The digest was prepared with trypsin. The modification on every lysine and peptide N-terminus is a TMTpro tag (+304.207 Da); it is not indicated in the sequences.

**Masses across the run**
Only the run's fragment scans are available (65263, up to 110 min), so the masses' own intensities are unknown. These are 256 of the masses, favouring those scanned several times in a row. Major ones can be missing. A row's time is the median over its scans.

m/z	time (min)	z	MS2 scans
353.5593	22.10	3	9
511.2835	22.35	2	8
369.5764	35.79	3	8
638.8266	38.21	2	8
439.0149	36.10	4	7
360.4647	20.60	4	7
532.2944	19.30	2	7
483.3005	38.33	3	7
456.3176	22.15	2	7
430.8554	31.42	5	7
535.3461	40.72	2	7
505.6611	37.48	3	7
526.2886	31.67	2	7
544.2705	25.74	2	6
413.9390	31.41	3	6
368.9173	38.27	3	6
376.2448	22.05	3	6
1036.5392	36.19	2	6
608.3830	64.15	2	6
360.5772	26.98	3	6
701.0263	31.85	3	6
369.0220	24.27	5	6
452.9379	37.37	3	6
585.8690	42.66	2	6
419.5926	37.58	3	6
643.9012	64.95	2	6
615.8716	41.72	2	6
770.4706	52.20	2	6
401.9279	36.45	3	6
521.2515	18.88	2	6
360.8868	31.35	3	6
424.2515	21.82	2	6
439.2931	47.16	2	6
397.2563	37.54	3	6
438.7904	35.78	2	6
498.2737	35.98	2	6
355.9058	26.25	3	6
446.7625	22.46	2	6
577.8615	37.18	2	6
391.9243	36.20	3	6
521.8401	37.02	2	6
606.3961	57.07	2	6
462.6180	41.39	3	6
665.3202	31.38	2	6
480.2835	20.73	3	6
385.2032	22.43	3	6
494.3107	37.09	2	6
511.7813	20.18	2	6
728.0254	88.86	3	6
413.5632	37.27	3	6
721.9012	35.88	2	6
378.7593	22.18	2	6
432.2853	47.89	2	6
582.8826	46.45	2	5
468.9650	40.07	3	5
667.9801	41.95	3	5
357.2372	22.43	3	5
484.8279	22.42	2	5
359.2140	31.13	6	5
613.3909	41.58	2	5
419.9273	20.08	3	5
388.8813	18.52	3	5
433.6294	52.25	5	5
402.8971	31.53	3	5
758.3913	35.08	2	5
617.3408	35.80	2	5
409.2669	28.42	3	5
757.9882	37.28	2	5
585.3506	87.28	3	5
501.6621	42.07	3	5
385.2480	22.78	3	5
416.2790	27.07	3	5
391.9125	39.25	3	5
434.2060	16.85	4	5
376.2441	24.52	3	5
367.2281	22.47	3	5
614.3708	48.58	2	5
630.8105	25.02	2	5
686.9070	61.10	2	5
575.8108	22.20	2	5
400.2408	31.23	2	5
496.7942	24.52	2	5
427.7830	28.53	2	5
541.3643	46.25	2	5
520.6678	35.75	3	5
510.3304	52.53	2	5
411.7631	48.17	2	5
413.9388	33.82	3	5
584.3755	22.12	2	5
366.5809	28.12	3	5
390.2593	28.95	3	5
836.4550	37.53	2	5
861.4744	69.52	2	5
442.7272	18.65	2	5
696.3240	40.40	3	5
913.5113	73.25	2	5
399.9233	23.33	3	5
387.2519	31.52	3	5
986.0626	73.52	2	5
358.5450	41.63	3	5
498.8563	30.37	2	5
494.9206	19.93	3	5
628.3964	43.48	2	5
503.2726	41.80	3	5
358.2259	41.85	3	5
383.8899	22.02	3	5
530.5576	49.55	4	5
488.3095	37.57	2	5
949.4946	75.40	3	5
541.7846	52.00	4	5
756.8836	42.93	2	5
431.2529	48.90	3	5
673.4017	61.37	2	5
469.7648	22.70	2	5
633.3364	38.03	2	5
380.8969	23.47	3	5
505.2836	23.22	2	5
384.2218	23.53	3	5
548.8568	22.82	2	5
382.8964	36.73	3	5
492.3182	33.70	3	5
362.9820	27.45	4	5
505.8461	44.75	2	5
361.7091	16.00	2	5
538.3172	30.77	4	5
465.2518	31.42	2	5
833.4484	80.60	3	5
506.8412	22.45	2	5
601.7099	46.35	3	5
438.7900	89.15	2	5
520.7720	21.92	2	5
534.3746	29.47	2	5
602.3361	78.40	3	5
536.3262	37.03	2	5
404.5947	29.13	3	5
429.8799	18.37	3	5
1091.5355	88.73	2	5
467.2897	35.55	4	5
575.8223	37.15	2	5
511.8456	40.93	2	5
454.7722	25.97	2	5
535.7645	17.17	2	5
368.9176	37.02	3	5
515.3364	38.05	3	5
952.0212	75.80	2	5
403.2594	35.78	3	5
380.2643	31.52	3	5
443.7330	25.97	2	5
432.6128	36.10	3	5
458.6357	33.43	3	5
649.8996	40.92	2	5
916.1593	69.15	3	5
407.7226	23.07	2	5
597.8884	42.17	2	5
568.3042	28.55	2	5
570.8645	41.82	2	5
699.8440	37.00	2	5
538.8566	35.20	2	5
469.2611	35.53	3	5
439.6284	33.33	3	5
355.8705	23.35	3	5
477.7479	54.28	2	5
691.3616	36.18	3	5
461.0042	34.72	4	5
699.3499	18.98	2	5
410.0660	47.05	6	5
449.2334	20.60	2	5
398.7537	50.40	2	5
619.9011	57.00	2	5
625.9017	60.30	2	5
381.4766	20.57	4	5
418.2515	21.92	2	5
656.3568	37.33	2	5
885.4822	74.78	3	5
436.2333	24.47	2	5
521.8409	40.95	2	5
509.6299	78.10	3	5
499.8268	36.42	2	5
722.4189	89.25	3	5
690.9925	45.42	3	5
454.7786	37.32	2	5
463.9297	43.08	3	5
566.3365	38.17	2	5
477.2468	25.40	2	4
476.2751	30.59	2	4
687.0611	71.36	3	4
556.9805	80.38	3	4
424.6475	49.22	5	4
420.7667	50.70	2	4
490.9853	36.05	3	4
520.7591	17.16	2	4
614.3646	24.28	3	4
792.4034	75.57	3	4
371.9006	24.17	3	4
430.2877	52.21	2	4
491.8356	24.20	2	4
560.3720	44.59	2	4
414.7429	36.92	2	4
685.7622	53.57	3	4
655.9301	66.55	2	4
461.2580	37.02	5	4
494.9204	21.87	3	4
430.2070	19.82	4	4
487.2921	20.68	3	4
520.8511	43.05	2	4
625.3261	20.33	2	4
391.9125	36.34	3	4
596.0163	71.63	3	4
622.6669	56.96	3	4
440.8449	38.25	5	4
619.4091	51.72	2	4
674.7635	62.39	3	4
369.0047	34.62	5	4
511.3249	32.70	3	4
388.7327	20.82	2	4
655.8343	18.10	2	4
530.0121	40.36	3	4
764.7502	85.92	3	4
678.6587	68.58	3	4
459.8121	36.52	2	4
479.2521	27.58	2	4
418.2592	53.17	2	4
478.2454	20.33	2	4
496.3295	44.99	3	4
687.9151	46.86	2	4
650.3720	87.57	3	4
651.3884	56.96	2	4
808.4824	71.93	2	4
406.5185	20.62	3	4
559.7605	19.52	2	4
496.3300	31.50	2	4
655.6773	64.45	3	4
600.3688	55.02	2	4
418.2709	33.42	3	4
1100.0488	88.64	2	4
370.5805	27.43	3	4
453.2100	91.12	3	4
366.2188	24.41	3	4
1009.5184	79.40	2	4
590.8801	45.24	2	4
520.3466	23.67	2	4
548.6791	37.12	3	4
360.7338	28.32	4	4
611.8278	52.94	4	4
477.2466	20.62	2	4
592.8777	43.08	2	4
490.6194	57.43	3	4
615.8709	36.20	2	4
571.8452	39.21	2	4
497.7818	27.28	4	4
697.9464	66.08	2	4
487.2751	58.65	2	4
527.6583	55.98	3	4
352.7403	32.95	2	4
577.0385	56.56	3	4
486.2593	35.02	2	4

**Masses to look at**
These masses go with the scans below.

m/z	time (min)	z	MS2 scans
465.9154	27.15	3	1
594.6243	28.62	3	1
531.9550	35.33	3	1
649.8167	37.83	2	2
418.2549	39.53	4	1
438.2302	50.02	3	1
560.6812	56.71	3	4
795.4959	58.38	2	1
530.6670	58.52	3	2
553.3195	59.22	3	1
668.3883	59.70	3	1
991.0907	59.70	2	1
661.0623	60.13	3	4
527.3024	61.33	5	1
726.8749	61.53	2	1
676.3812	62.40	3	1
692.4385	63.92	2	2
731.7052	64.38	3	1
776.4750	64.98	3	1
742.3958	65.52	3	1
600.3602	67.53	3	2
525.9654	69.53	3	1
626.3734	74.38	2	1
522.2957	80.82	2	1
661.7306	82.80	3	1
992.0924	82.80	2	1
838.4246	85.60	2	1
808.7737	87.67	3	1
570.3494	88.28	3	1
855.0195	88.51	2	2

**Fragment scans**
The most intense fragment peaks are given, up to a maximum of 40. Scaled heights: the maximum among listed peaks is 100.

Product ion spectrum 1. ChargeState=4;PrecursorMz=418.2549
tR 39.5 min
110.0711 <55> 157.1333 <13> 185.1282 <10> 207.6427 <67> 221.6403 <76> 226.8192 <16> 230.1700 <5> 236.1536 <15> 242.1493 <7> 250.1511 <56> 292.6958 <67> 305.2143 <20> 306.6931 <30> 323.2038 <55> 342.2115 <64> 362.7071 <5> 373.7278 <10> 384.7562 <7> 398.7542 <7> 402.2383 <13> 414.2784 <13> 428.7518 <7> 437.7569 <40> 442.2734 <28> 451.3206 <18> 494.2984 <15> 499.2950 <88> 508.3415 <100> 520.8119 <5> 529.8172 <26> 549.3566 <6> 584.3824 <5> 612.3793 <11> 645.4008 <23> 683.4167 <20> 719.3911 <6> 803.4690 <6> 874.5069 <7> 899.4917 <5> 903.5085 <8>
Rank 1: HGIAIAGTHGK [0.99]
What each peak is:
110.0711,imm H
157.1333,int IA-CO
185.1282,int IA
221.6403,b1++
242.1493,int GIA
250.1511,b2++
305.2143,whole tag
306.6931,b3++
323.2038,y3++
342.2115,b4++
373.7278,y4++
398.7542,b5++
402.2383,y5++
414.2784,a1
428.7518,y6-H2O++
437.7569,y6++
442.2734,b1
451.3206,y1
494.2984,y7++
499.2950,b2
508.3415,y2
520.8119,y8-H2O++
529.8172,y8++
584.3824,a3
612.3793,b3
645.4008,y3
683.4167,b4
803.4690,y5
874.5069,y6

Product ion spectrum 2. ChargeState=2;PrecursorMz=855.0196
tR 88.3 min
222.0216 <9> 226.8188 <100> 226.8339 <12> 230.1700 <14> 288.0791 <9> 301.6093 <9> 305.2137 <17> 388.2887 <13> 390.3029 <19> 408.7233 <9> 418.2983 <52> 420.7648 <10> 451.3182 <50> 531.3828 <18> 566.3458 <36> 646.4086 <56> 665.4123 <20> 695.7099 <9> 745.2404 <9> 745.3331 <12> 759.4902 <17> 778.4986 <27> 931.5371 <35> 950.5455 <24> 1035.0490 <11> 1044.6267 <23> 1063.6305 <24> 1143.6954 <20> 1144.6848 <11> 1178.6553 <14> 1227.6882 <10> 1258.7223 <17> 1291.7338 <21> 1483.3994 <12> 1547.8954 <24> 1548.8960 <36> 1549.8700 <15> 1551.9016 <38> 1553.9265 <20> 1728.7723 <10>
Rank 1: ILDLGDLVDK [0.50]; alternatively ILDIGDLVDK [0.50]
What each peak is, assuming the first:
305.2137,whole tag
390.3029,a1
418.2983,b1
451.3182,y1
531.3828,b2
566.3458,y2
646.4086,b3
665.4123,y3
759.4902,b4
778.4986,y4
931.5371,b6
950.5455,y6
1044.6267,b7
1063.6305,y7
1143.6954,b8
1178.6553,y8
1258.7223,b9
1291.7338,y9

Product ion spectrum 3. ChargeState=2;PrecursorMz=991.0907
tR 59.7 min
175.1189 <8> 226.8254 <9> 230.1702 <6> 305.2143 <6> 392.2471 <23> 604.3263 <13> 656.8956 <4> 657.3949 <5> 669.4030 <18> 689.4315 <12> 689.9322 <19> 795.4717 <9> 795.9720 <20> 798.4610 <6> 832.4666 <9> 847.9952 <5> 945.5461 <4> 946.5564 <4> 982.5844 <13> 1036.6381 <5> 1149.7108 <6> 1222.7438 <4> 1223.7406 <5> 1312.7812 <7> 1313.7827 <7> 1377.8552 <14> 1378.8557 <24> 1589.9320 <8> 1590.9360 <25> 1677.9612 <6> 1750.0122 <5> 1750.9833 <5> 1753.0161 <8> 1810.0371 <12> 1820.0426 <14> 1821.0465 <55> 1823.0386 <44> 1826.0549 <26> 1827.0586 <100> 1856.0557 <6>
Rank 1: SPDKIYPGQVLR [0.99]
What each peak is:
175.1189,y1
305.2143,whole tag
392.2471,b1
604.3263,b3
656.8956,b6++
657.3949,b6++ 13C
669.4030,y6
689.4315,y9++
689.9322,y9++ 13C
795.4717,y11++
832.4666,y7
945.5461,y8
946.5564,y8 13C
982.5844,precursor-NH3++
1036.6381,b4
1149.7108,b5
1312.7812,b6
1313.7827,b6 13C
1377.8552,y9
1378.8557,y9 13C
1589.9320,y11

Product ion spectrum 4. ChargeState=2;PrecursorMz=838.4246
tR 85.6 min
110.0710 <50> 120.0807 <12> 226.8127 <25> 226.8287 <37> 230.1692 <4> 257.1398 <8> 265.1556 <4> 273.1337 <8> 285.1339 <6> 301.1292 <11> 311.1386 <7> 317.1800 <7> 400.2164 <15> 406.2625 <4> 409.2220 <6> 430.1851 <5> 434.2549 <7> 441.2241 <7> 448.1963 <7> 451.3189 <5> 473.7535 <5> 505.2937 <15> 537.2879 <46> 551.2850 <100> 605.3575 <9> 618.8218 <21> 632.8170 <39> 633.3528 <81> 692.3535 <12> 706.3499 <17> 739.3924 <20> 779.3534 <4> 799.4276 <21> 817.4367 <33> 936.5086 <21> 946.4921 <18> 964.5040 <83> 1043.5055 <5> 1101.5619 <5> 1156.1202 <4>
Rank 1: EAQPSFHYFFV [0.99]
What each peak is:
110.0710,imm H
120.0807,imm F
257.1398,int FH-CO
265.1556,y2
273.1337,int HY-CO
285.1339,int FH
301.1292,int HY
311.1386,int YF
406.2625,a1
434.2549,b1
448.1963,int FHY
505.2937,b2
551.2850,b7++
605.3575,a3
632.8170,b8++
633.3528,b3
706.3499,b9++
779.3534,int PSFHYF
799.4276,b5-H2O
817.4367,b5
936.5086,a6
946.4921,b6-H2O
964.5040,b6
1043.5055,y8
1101.5619,b7

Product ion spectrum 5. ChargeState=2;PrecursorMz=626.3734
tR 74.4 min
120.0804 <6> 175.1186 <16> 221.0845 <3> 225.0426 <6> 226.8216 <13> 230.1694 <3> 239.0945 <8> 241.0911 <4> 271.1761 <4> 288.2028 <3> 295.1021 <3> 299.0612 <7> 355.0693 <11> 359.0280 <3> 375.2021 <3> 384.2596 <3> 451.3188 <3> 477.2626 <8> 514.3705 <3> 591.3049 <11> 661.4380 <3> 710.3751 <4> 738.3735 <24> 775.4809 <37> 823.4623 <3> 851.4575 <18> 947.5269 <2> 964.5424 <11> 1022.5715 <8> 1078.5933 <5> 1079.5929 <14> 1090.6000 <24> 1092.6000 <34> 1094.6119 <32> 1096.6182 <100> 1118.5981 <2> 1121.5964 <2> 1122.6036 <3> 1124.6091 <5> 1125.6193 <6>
Rank 1: GDNFLLIR [0.99]
What each peak is:
120.0804,imm F
175.1186,y1
271.1761,y2-NH3
288.2028,y2
375.2021,int NFL
384.2596,y3-NH3
477.2626,b2
514.3705,y4
591.3049,b3
661.4380,y5
710.3751,a4
738.3735,b4
775.4809,y6
823.4623,a5
851.4575,b5
964.5424,b6

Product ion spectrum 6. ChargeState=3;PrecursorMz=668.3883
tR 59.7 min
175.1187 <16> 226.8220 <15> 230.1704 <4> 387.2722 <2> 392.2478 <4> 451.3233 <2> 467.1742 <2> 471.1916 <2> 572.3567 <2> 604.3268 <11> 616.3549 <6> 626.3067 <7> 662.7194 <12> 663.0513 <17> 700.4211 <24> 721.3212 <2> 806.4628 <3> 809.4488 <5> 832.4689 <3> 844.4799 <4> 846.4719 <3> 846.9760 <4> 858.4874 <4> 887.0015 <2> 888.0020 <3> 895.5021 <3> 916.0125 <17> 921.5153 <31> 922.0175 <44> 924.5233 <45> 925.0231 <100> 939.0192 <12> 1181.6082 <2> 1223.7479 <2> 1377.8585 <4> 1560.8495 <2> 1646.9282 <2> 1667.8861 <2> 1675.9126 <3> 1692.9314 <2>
Rank 1: SPDKIYPGQVLR with a sodium ion in place of a proton (+21.982 Da); the site is not settled [0.40]; alternatively another sequence or form [0.60]
What each peak is:
175.1187,y1
387.2722,y3
392.2478,b1
572.3567,y5
626.3067,b3
662.7194,precursor-NH3+++
663.0513,precursor-NH3+++ 13C
806.4628,y11++
832.4689,y7
858.4874,b10++
1377.8585,y9

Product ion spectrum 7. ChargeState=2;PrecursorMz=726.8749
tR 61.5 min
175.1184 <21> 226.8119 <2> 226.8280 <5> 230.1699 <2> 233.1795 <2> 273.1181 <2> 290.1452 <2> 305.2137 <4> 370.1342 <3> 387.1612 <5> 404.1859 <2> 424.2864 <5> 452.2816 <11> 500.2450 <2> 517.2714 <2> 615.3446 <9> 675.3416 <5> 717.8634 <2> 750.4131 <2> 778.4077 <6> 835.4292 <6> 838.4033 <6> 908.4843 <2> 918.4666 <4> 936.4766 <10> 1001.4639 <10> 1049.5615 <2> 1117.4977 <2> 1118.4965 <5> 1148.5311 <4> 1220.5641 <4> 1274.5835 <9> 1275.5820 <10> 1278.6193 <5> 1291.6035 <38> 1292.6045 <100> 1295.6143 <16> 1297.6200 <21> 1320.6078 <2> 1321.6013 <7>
Rank 1: FYYGTINDR [0.99]
What each peak is:
175.1184,y1
273.1181,y2-NH3
290.1452,y2
305.2137,whole tag
387.1612,y3-NH3
404.1859,y3
424.2864,a1
452.2816,b1
500.2450,y4-NH3
517.2714,y4
615.3446,b2
675.3416,y6
717.8634,precursor-H2O++
750.4131,a3
778.4077,b3
835.4292,b4
838.4033,y7
908.4843,a5
918.4666,b5-H2O
936.4766,b5
1001.4639,y8
1049.5615,b6
1278.6193,b8

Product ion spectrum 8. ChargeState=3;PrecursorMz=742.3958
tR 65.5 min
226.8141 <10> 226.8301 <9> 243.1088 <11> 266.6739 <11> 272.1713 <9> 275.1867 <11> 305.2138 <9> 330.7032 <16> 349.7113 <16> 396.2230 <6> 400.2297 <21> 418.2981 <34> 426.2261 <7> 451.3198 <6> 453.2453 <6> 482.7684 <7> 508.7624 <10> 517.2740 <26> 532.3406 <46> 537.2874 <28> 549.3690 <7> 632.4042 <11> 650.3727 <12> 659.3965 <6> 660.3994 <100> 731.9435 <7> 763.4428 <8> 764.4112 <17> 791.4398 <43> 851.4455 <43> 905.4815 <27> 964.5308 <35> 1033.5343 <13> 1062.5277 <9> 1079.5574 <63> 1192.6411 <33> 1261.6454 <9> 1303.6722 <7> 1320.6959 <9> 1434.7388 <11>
Rank 1: LNQMNQLDLSNLHQRP [0.99]
What each peak is:
243.1088,int NQ
272.1713,y2
305.2138,whole tag
400.2297,y3
418.2981,b1
426.2261,y7++
482.7684,y8++
532.3406,b2
537.2874,y4
632.4042,a3
650.3727,y5
660.3994,b3
763.4428,a4
764.4112,y6
791.4398,b4
851.4455,y7
905.4815,b5
964.5308,y8
1033.5343,b6
1062.5277,y9-NH3
1079.5574,y9
1192.6411,y10
1261.6454,b8
1303.6722,y11-NH3
1320.6959,y11
1434.7388,y12

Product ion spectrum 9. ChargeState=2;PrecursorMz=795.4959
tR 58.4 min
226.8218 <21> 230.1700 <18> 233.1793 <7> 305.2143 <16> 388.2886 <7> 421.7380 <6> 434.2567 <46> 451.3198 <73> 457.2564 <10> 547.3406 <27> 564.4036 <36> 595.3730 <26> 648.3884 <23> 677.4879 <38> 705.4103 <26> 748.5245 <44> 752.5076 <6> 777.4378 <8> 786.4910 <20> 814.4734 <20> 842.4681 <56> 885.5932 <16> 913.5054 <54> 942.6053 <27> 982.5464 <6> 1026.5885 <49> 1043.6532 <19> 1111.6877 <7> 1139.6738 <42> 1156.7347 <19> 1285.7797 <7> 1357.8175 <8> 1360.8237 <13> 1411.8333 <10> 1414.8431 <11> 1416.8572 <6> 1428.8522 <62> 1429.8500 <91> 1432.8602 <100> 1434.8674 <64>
Rank 1: ELTGHALLK [0.99]
What each peak is:
305.2143,whole tag
421.7380,b5++
434.2567,b1
451.3198,y1
457.2564,b6++
547.3406,b2
564.4036,y2
648.3884,b3
677.4879,y3
705.4103,b4
748.5245,y4
786.4910,precursor-H2O++
814.4734,a5
842.4681,b5
913.5054,b6
942.6053,y6
1026.5885,b7
1043.6532,y7
1139.6738,b8
1156.7347,y8

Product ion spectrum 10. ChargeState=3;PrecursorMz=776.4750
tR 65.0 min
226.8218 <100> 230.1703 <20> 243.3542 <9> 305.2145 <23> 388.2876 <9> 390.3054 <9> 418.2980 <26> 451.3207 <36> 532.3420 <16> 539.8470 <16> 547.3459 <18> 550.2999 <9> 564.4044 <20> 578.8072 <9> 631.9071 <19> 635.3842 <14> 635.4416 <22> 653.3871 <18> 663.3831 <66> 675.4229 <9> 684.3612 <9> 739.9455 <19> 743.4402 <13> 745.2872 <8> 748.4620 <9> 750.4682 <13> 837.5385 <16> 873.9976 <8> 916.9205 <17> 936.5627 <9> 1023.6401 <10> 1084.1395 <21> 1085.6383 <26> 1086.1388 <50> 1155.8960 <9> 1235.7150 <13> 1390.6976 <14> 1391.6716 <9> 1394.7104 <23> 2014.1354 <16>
Rank 1: KVNQLASEVN[Deamidated]ALK [0.90]
What each peak is:
305.2145,whole tag
451.3207,y1
539.8470,b4++
564.4044,y2
631.9071,b6++
635.4416,y3
675.4229,b7++
739.9455,b8++
750.4682,y4
873.9976,b11-NH3++

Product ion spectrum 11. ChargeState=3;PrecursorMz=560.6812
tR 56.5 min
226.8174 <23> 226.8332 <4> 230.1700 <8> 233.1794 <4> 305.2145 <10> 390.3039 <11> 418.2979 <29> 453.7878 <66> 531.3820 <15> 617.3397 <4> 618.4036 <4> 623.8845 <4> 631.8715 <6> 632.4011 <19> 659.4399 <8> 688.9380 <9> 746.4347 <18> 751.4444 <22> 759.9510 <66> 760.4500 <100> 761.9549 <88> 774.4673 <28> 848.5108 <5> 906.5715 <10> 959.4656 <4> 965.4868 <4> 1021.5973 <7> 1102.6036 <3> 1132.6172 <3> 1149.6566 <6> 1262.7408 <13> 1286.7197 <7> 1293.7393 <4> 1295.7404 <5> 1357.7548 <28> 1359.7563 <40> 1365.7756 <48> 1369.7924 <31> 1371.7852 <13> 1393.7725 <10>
Rank 1: ILQDGKLER [0.99]
What each peak is:
305.2145,whole tag
390.3039,a1
418.2979,b1
453.7878,y5++
531.3820,b2
623.8845,b6-NH3++
631.8715,y8++
632.4011,b6++
659.4399,b3
688.9380,b7++
774.4673,b4
906.5715,y5
1021.5973,y6
1132.6172,y7-NH3
1149.6566,y7
1262.7408,y8

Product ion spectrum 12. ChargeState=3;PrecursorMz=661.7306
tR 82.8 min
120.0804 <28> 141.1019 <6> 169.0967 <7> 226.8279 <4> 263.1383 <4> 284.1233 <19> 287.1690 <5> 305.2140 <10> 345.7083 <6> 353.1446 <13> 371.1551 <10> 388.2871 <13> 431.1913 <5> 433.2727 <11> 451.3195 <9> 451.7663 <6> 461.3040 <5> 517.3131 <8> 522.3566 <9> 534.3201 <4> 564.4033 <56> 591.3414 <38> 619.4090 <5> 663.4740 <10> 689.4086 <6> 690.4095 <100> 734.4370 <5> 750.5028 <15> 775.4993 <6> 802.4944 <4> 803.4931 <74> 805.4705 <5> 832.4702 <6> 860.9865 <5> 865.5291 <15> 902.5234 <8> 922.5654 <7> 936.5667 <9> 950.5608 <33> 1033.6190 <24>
Rank 1: QTGVIFPADSVKL [0.99]
What each peak is:
120.0804,imm F
141.1019,int PA-CO
169.0967,int PA
284.1233,int PAD
305.2140,whole tag
371.1551,int PADS
431.1913,int FPAD
433.2727,b1
517.3131,y7++
534.3201,b2
564.4033,y2
591.3414,b3
619.4090,int SVK
663.4740,y3
690.4095,b4
734.4370,int DSVK
750.5028,y4
775.4993,a5
803.4931,b5
865.5291,y5
902.5234,int PADSVK
922.5654,a6
936.5667,y6
950.5608,b6
1033.6190,y7

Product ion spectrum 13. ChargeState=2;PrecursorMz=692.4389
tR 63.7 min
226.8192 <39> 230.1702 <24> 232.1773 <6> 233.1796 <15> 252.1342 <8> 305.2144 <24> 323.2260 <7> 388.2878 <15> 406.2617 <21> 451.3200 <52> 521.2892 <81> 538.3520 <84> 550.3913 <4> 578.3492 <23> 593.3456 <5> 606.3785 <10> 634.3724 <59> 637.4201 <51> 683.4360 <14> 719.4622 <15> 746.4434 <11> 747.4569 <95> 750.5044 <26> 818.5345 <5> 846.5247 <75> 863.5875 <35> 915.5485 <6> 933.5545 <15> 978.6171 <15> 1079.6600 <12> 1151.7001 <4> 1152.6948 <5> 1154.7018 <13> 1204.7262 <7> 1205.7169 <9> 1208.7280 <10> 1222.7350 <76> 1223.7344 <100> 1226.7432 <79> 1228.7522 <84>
Rank 1: TDLLVSK [0.99]
What each peak is:
305.2144,whole tag
406.2617,b1
451.3200,y1
521.2892,b2
538.3520,y2
606.3785,a3
634.3724,b3
637.4201,y3
683.4360,precursor-H2O++
719.4622,a4
747.4569,b4
750.5044,y4
818.5345,a5
846.5247,b5
863.5875,y5
915.5485,b6-H2O
933.5545,b6
978.6171,y6

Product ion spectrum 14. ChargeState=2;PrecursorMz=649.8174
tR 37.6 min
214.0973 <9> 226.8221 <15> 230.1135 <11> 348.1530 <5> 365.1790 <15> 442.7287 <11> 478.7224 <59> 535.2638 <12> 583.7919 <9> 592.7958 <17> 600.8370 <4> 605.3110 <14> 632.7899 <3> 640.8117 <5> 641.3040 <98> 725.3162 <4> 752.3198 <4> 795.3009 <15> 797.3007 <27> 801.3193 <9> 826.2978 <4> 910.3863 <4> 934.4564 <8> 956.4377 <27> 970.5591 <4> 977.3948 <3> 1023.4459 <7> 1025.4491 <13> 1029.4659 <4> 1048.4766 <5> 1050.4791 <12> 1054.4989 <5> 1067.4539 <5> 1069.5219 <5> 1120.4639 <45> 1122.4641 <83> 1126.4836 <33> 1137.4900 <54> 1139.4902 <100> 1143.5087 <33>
Rank 1: NQASNDLPN, carrying a sodium ion in place of a proton (+21.982 Da) at an undetermined site [0.40]; alternatively another sequence or form [0.60]
What each peak is:
230.1135,y2
640.8117,precursor-H2O++
641.3040,precursor-NH3++
752.3198,y7
956.4377,b6
1069.5219,b7

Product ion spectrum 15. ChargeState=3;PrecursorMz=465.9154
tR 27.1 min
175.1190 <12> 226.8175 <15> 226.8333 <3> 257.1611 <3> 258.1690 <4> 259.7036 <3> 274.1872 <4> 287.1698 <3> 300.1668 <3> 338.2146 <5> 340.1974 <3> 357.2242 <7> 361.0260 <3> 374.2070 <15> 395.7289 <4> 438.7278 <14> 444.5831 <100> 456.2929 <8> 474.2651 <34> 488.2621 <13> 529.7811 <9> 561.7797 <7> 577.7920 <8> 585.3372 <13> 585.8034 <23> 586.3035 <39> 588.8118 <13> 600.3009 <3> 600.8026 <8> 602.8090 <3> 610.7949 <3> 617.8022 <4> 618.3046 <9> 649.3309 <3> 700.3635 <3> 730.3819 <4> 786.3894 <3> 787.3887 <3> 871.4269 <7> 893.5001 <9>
Rank 1: RGNDEVM[Oxidation]VR [0.99]
What each peak is:
175.1190,y1
257.1611,y2-NH3
274.1872,y2
357.2242,y3-CH4SO
374.2070,b4++
438.7278,b5++
444.5831,precursor-CH4SO+++
456.2929,y4-CH4SO
488.2621,b6++
561.7797,b7++
585.3372,y5-CH4SO
649.3309,y5
700.3635,y6-CH4SO
730.3819,b4-NH3
871.4269,y8-CH4SO

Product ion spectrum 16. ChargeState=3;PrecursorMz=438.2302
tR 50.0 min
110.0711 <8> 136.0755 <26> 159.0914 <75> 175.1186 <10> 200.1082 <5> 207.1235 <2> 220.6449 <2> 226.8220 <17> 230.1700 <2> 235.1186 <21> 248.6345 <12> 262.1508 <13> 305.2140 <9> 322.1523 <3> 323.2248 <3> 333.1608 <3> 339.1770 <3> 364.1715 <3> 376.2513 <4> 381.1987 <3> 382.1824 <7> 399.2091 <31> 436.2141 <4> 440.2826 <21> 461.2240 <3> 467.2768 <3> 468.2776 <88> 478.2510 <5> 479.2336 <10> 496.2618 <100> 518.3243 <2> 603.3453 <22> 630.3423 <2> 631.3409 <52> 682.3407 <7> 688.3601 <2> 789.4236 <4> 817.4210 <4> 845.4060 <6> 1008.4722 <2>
Rank 1: YYWPHSR [0.99]
What each peak is:
110.0711,imm H
136.0755,imm Y
159.0914,imm W
175.1186,y1
200.1082,y3++
207.1235,int PH-CO
235.1186,int PH
248.6345,y4++
262.1508,y2
305.2140,whole tag
322.1523,int PHS
333.1608,y5-NH3++
381.1987,y3-H2O
382.1824,y3-NH3
399.2091,y3
440.2826,a1
468.2776,b1
478.2510,y4-H2O
479.2336,y4-NH3
496.2618,y4
603.3453,a2
631.3409,b2
682.3407,y5
789.4236,a3
817.4210,b3
845.4060,y6

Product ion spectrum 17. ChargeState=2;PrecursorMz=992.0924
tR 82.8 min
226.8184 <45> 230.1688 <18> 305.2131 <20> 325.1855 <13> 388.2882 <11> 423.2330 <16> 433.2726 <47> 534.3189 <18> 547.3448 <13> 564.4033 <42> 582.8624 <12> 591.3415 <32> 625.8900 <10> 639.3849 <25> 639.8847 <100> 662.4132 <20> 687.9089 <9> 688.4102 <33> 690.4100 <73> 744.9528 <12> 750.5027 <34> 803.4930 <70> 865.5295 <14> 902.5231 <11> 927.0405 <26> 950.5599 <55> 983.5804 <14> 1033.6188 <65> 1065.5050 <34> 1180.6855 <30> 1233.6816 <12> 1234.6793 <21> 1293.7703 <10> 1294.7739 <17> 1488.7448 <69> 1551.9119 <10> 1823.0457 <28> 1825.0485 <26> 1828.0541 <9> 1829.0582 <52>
The same neutral mass as scan 12, in a different charge state and at about the same time. The peaks in common include scan 12's b3, b4, b5, b6, y2, y4, y5 and y7.
Rank 1: QTGVIFPADSVKL [0.99]
What each peak is:
305.2131,whole tag
433.2726,b1
534.3189,b2
564.4033,y2
591.3415,b3
662.4132,a4
688.4102,y10-NH3++
690.4100,b4
750.5027,y4
803.4930,b5
865.5295,y5
902.5231,int PADSVK
950.5599,b6
983.5804,precursor-NH3++
1033.6188,y7
1180.6855,y8
1233.6816,b9
1293.7703,y9

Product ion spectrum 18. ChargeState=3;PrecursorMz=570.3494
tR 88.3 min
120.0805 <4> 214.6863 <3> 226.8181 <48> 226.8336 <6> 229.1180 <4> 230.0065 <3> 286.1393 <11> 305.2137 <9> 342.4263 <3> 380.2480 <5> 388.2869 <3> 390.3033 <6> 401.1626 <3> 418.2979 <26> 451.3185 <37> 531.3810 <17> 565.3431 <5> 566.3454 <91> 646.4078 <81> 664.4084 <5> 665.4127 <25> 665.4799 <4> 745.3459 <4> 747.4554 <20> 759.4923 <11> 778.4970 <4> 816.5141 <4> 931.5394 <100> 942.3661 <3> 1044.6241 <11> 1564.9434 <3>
Rank 1: ILDLGDLVDK [0.50]; alternatively ILDIGDLVDK [0.50]
What each peak is, assuming the first:
229.1180,int LD
286.1393,int DLG
305.2137,whole tag
390.3033,a1
401.1626,int DLGD
418.2979,b1
451.3185,y1
531.3810,b2
566.3454,y2
646.4078,b3
665.4127,y3
759.4923,b4
778.4970,y4
816.5141,b5
931.5394,b6
1044.6241,b7

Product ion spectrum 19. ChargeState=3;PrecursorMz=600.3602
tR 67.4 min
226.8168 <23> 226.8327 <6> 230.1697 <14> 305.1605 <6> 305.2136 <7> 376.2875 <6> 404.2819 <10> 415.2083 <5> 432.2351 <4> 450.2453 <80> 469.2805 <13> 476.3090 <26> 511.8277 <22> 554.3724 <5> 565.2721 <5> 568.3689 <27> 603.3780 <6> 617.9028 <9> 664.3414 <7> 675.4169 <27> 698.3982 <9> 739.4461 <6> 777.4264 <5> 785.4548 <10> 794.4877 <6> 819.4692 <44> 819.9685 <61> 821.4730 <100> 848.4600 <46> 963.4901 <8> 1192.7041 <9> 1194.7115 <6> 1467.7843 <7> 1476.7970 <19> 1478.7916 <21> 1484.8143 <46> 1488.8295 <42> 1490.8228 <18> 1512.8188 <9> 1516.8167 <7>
Rank 1: VKDAIVDQFR [0.99]
What each peak is:
305.1605,y2-NH3
305.2136,whole tag
376.2875,a1
404.2819,b1
432.2351,y3-H2O
450.2453,y3
476.3090,b3++
511.8277,b4++
565.2721,y4
568.3689,b5++
617.9028,b6++
664.3414,y5
675.4169,b7++
698.3982,y9++
739.4461,b8++
777.4264,y6
848.4600,y7
963.4901,y8

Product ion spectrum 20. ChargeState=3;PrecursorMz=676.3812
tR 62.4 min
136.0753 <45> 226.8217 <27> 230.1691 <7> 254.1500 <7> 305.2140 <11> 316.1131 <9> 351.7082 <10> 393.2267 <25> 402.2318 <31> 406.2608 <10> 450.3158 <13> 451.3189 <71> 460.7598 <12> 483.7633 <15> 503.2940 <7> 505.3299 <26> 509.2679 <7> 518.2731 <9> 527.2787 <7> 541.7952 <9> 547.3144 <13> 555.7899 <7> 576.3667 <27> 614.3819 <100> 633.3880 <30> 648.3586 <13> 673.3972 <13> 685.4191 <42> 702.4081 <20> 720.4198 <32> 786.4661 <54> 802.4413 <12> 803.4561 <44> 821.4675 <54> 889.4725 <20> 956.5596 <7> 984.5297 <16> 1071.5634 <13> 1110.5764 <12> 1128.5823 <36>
Rank 1: TVAGSTYSGITAYK [0.99]
What each peak is:
136.0753,imm Y
305.2140,whole tag
406.2608,b1
451.3189,y1
505.3299,b2
576.3667,b3
614.3819,y2
633.3880,b4
685.4191,y3
702.4081,b5-H2O
720.4198,b5
786.4661,y4
802.4413,y13-H2O++
803.4561,b6-H2O
821.4675,b6
984.5297,b7
1071.5634,b8
1110.5764,b9-H2O
1128.5823,b9

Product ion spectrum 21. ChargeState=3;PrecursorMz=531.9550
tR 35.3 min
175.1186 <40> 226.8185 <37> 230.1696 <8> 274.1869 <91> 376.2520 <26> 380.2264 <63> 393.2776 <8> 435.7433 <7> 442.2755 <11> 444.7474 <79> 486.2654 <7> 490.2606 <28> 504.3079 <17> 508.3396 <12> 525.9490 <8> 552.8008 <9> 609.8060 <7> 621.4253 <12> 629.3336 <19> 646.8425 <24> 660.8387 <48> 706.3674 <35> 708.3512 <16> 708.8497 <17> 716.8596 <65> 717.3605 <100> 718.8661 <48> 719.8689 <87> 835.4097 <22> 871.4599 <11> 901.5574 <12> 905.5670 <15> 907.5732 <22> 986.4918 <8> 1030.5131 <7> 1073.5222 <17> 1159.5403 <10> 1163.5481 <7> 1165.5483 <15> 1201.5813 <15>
Rank 1: AQSDELRSEVR [0.99]
What each peak is:
175.1186,y1
274.1869,y2
376.2520,b1
380.2264,y6++
435.7433,y7-H2O++
444.7474,y7++
486.2654,int ELRS
490.2606,y4
504.3079,b2
525.9490,precursor-H2O+++
552.8008,b7++
609.8060,y10++
629.3336,y5-NH3
660.8387,b9++
706.3674,b4
835.4097,b5
871.4599,y7-NH3
986.4918,y8-NH3
1073.5222,y9-NH3
1201.5813,y10-NH3

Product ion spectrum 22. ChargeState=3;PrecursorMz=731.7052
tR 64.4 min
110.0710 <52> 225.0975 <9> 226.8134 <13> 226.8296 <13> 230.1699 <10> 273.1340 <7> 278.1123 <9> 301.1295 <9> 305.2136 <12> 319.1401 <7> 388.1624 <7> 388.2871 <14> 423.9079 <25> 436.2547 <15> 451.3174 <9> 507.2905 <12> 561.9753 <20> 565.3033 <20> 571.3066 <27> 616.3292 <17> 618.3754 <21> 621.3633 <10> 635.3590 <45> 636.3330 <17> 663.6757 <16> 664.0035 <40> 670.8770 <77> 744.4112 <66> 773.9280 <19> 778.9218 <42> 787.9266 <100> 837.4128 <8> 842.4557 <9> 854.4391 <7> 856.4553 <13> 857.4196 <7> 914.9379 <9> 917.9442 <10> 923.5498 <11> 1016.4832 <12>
Rank 1: MAESNKAFSHYNW [0.99]
What each peak is:
110.0710,imm H
225.0975,int SH
278.1123,int YN
301.1295,y2-H2O
305.2136,whole tag
319.1401,y2
388.1624,int SHY
436.2547,b1
507.2905,b2
635.3590,b6++
636.3330,b3
670.8770,b7++
744.4112,b8++
778.9218,b9-H2O++
787.9266,b9++
837.4128,b5
856.4553,b10++

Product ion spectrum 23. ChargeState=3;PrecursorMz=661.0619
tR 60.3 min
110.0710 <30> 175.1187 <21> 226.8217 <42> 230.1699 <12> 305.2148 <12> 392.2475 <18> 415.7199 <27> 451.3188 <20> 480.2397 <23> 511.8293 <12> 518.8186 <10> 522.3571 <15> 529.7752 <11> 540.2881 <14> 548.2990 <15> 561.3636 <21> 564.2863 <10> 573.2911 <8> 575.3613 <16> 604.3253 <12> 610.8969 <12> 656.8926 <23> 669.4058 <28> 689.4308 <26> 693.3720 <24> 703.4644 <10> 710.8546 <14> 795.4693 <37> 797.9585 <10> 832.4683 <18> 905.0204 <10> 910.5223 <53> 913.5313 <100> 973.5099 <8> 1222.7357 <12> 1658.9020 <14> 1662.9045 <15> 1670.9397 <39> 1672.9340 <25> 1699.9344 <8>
Same neutral mass as scan 3, in a different charge state. Recurring here: scan 3's b1, b3, b6++, y1, y6, y7, y9++ and y11++.
Rank 1: SPDKIYPGQVLR [0.99]
What each peak is:
175.1187,y1
305.2148,whole tag
392.2475,b1
518.8186,b4++
575.3613,b5++
604.3253,b3
656.8926,b6++
669.4058,y6
689.4308,y9++
795.4693,y11++
797.9585,b9++
832.4683,y7

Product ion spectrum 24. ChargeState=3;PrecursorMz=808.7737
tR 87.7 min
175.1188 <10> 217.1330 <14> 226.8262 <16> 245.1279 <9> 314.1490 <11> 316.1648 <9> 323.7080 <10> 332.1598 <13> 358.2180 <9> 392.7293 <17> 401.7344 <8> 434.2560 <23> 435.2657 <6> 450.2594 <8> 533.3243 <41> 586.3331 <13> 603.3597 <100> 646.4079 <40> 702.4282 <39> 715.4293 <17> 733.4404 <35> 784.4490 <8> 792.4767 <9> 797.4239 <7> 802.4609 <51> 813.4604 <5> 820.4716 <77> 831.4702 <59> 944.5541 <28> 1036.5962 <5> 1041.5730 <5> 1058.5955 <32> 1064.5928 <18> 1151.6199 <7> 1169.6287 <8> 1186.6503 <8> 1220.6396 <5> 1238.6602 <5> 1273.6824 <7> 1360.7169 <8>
Rank 1: EVLSSPFSSQNLEVPAFIR [0.99]
What each peak is:
175.1188,y1
217.1330,int PF-CO
245.1279,int PF
314.1490,int SPF-H2O
316.1648,int PAF
332.1598,int SPF
434.2560,b1
435.2657,y3
533.3243,b2
586.3331,y5-NH3
603.3597,y5
646.4079,b3
702.4282,y6
715.4293,b4-H2O
733.4404,b4
792.4767,a5
802.4609,b5-H2O
813.4604,y7-H2O
820.4716,b5
831.4702,y7
944.5541,y8
1036.5962,a7
1041.5730,y9-NH3
1058.5955,y9
1064.5928,b7
1151.6199,b8
1169.6287,y10-NH3
1186.6503,y10
1220.6396,b9-H2O
1238.6602,b9
1273.6824,y11
1360.7169,y12

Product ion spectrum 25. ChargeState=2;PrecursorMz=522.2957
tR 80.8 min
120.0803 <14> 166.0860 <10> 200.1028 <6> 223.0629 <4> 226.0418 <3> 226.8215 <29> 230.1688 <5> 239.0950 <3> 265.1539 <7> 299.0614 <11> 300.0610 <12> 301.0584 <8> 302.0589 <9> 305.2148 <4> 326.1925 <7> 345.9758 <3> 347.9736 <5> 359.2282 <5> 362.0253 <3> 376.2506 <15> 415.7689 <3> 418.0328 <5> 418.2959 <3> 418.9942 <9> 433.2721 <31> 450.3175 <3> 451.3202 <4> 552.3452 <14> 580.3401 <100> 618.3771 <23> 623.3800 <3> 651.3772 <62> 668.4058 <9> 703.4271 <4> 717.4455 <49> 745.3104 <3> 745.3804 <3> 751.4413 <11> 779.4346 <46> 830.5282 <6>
Rank 1: AGFAQVF [0.99]
What each peak is:
120.0803,imm F
166.0860,y1
200.1028,int AQ
265.1539,y2
305.2148,whole tag
376.2506,b1
433.2721,b2
552.3452,a3
580.3401,b3
623.3800,a4
651.3772,b4
751.4413,a5
779.4346,b5

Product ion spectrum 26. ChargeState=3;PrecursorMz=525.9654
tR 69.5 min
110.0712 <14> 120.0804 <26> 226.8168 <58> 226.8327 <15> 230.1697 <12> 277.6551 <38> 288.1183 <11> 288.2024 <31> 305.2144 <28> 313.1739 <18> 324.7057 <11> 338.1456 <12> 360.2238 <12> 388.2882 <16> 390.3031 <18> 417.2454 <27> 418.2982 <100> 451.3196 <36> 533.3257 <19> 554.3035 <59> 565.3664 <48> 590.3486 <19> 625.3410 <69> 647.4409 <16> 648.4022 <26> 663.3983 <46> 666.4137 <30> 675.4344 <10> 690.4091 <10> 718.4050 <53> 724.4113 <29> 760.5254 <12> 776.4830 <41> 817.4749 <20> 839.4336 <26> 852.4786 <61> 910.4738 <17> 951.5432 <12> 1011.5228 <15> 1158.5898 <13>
Rank 1: LFTADVAHELR [0.99]
What each peak is:
110.0712,imm H
120.0804,imm F
277.6551,y4++
288.1183,int TAD
288.2024,y2
305.2144,whole tag
313.1739,y5++
338.1456,int AHE
390.3031,a1
417.2454,y3
418.2982,b1
554.3035,y4
565.3664,b2
625.3410,y5
648.4022,b3-H2O
666.4137,b3
724.4113,y6
839.4336,y7
852.4786,b5
910.4738,y8
951.5432,b6
1011.5228,y9
1158.5898,y10

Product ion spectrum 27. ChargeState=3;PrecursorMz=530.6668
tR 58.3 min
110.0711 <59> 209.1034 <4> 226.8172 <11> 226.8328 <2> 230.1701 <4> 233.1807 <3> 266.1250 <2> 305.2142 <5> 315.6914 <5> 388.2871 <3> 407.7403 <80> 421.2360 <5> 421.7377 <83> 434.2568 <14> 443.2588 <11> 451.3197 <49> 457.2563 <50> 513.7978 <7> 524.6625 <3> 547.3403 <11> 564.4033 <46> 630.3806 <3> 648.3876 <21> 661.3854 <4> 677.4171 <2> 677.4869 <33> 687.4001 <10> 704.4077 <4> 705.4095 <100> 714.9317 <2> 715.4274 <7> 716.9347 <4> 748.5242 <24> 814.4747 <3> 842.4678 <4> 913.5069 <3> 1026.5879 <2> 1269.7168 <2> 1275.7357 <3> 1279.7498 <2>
The same neutral mass as scan 9, at another charge and at about the same time. The peaks in common include that scan's b5++, b6, b6++, b7, y1, y2, y3 and y4.
Rank 1: ELTGHALLK [0.99]
What each peak is:
110.0711,imm H
209.1034,int HA
266.1250,int GHA
305.2142,whole tag
421.7377,b5++
434.2568,b1
451.3197,y1
457.2563,b6++
513.7978,b7++
524.6625,precursor-H2O+++
547.3403,b2
564.4033,y2
630.3806,b3-H2O
648.3876,b3
677.4171,a4
677.4869,y3
687.4001,b4-H2O
705.4095,b4
748.5242,y4
814.4747,a5
842.4678,b5
913.5069,b6
1026.5879,b7

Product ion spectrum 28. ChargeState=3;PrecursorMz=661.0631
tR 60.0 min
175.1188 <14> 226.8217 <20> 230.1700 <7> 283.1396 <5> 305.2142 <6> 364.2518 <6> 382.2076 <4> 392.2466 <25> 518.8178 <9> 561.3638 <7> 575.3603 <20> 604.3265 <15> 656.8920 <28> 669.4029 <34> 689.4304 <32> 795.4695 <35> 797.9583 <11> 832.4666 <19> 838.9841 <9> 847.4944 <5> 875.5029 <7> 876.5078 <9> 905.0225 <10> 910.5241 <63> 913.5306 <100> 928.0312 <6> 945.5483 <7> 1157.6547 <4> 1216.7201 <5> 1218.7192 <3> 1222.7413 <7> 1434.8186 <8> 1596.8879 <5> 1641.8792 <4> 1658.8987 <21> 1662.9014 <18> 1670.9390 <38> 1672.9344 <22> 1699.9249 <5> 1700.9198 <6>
Same neutral mass as scan 3, at another charge and at about the same time. Recurring here: scan 3's b3, b6++, y1, y6, y7, y8, y9++ and y11++.
Rank 1: SPDKIYPGQVLR [0.99]
What each peak is:
175.1188,y1
283.1396,int PGQ
305.2142,whole tag
364.2518,a1
382.2076,int PGQV
392.2466,b1
518.8178,b4++
575.3603,b5++
604.3265,b3
656.8920,b6++
669.4029,y6
689.4304,y9++
795.4695,y11++
797.9583,b9++
832.4666,y7
838.9841,b10-NH3++
847.4944,b10++
945.5483,y8

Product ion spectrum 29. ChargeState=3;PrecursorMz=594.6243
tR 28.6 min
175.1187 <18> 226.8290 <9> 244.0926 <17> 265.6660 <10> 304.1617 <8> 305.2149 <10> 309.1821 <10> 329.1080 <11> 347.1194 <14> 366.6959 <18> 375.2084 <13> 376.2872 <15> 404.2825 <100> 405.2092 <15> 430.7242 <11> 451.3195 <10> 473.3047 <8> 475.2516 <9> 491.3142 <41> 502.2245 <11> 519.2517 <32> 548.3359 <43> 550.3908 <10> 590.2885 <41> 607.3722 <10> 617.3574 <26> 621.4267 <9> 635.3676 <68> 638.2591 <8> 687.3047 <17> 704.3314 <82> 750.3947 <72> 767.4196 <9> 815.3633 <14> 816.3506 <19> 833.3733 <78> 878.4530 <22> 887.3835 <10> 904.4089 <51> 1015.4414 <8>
Rank 1: VSGSDQAENANTER [0.99]
What each peak is:
175.1187,y1
244.0926,int DQ
304.1617,y2
305.2149,whole tag
347.1194,int SGSD
376.2872,a1
404.2825,b1
405.2092,y3
473.3047,b2-H2O
491.3142,b2
502.2245,y4-NH3
519.2517,y4
548.3359,b3
590.2885,y5
607.3722,a4
617.3574,b4-H2O
635.3676,b4
687.3047,y6-NH3
704.3314,y6
750.3947,b5
815.3633,y7-H2O
816.3506,y7-NH3
833.3733,y7
878.4530,b6
887.3835,y8-NH3
904.4089,y8
1015.4414,y9-NH3

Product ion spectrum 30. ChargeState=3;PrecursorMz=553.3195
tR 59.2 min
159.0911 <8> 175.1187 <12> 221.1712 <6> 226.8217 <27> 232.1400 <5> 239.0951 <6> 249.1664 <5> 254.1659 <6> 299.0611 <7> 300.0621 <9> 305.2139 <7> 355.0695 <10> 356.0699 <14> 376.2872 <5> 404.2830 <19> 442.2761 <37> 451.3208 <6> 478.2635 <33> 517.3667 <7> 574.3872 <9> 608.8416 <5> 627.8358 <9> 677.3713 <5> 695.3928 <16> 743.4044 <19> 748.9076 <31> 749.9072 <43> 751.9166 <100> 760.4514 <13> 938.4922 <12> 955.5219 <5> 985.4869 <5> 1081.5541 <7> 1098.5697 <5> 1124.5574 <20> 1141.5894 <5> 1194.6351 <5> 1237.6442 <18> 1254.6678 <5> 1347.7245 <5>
Rank 1: VIGEGWNRPIGR [0.99]
What each peak is:
159.0911,imm W
175.1187,y1
232.1400,y2
305.2139,whole tag
376.2872,a1
404.2830,b1
442.2761,y4
478.2635,y8++
517.3667,b2
574.3872,b3
608.8416,b8++
627.8358,y11++
695.3928,y6-NH3
760.4514,b5
938.4922,y8-NH3
955.5219,y8
1124.5574,y10-NH3
1141.5894,y10
1237.6442,y11-NH3
1254.6678,y11

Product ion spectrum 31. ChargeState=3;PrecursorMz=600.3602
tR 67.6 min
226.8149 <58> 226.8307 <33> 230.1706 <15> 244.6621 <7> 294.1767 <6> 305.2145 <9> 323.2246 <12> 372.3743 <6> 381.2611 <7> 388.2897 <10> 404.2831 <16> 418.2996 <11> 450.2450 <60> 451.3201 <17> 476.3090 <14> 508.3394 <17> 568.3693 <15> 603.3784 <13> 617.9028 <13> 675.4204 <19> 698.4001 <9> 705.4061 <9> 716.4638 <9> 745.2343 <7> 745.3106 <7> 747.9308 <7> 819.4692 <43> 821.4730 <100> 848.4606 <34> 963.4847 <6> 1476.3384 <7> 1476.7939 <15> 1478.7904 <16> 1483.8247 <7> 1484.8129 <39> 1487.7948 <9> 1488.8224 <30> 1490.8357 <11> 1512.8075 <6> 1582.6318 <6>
The same precursor as scan 19 and at about the same time. Recurring here: scan 19's b3++, b5++, b6++, b7++, y3, y7, y8 and y9++.
Rank 1: VKDAIVDQFR [0.99]
What each peak is:
305.2145,whole tag
404.2831,b1
450.2450,y3
476.3090,b3++
568.3693,b5++
617.9028,b6++
675.4204,b7++
698.4001,y9++
848.4606,y7
963.4847,y8

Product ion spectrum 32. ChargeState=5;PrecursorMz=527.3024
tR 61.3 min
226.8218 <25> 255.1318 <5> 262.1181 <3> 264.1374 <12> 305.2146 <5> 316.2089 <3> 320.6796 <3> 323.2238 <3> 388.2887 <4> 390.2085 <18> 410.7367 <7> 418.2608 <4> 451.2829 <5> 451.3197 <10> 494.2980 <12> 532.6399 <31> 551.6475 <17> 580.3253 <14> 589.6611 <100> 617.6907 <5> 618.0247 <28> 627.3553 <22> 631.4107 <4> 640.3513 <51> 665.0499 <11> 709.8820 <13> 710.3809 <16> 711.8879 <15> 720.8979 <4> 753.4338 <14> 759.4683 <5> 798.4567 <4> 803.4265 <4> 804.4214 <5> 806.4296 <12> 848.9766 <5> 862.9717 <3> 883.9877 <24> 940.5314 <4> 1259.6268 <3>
Rank 1: RLMDKVEN[Deamidated]GNIILHTNR [0.90]
What each peak is:
255.1318,y4-H2O++
264.1374,y4++
305.2146,whole tag
320.6796,y5++
390.2085,y3
410.7367,b4++
418.2608,b5+++
451.2829,b6+++
494.2980,b7+++
532.6399,b8+++
551.6475,b9+++
589.6611,b10+++
627.3553,b11+++
640.3513,y5
665.0499,b12+++
753.4338,y6
798.4567,b8++
883.9877,b10++
940.5314,b11++

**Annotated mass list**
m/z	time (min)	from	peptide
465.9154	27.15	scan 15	RGNDEVM[Oxidation]VR
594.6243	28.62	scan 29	VSGSDQAENANTER
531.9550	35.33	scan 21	AQSDELRSEVR
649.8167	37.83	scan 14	NQASNDLPN plus a sodium ion in place of a proton (+21.982 Da), site not determined (only a guess)
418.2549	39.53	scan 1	HGIAIAGTHGK
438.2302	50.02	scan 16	YYWPHSR
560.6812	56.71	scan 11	ILQDGKLER
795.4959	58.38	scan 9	ELTGHALLK
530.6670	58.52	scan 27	ELTGHALLK
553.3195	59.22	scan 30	VIGEGWNRPIGR
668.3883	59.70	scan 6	SPDKIYPGQVLR and a sodium ion in place of a proton (+21.982 Da), position not fixed by the fragments (only a guess)
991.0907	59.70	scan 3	SPDKIYPGQVLR
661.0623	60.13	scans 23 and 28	SPDKIYPGQVLR
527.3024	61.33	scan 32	RLMDKVEN[Deamidated]GNIILHTNR
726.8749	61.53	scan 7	FYYGTINDR
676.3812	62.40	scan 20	TVAGSTYSGITAYK
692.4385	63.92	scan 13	TDLLVSK
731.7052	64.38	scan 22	MAESNKAFSHYNW
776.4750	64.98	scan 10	KVNQLASEVN[Deamidated]ALK
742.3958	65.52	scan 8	LNQMNQLDLSNLHQRP
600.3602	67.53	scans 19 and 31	VKDAIVDQFR
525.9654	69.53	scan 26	LFTADVAHELR
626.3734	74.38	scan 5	GDNFLLIR
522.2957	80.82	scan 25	AGFAQVF
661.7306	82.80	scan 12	QTGVIFPADSVKL
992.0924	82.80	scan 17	QTGVIFPADSVKL
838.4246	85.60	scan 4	EAQPSFHYFFV
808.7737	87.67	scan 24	EVLSSPFSSQNLEVPAFIR
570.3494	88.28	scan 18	ILDLGDLVDK (I or L uncertain)
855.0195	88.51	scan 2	ILDLGDLVDK (I or L uncertain)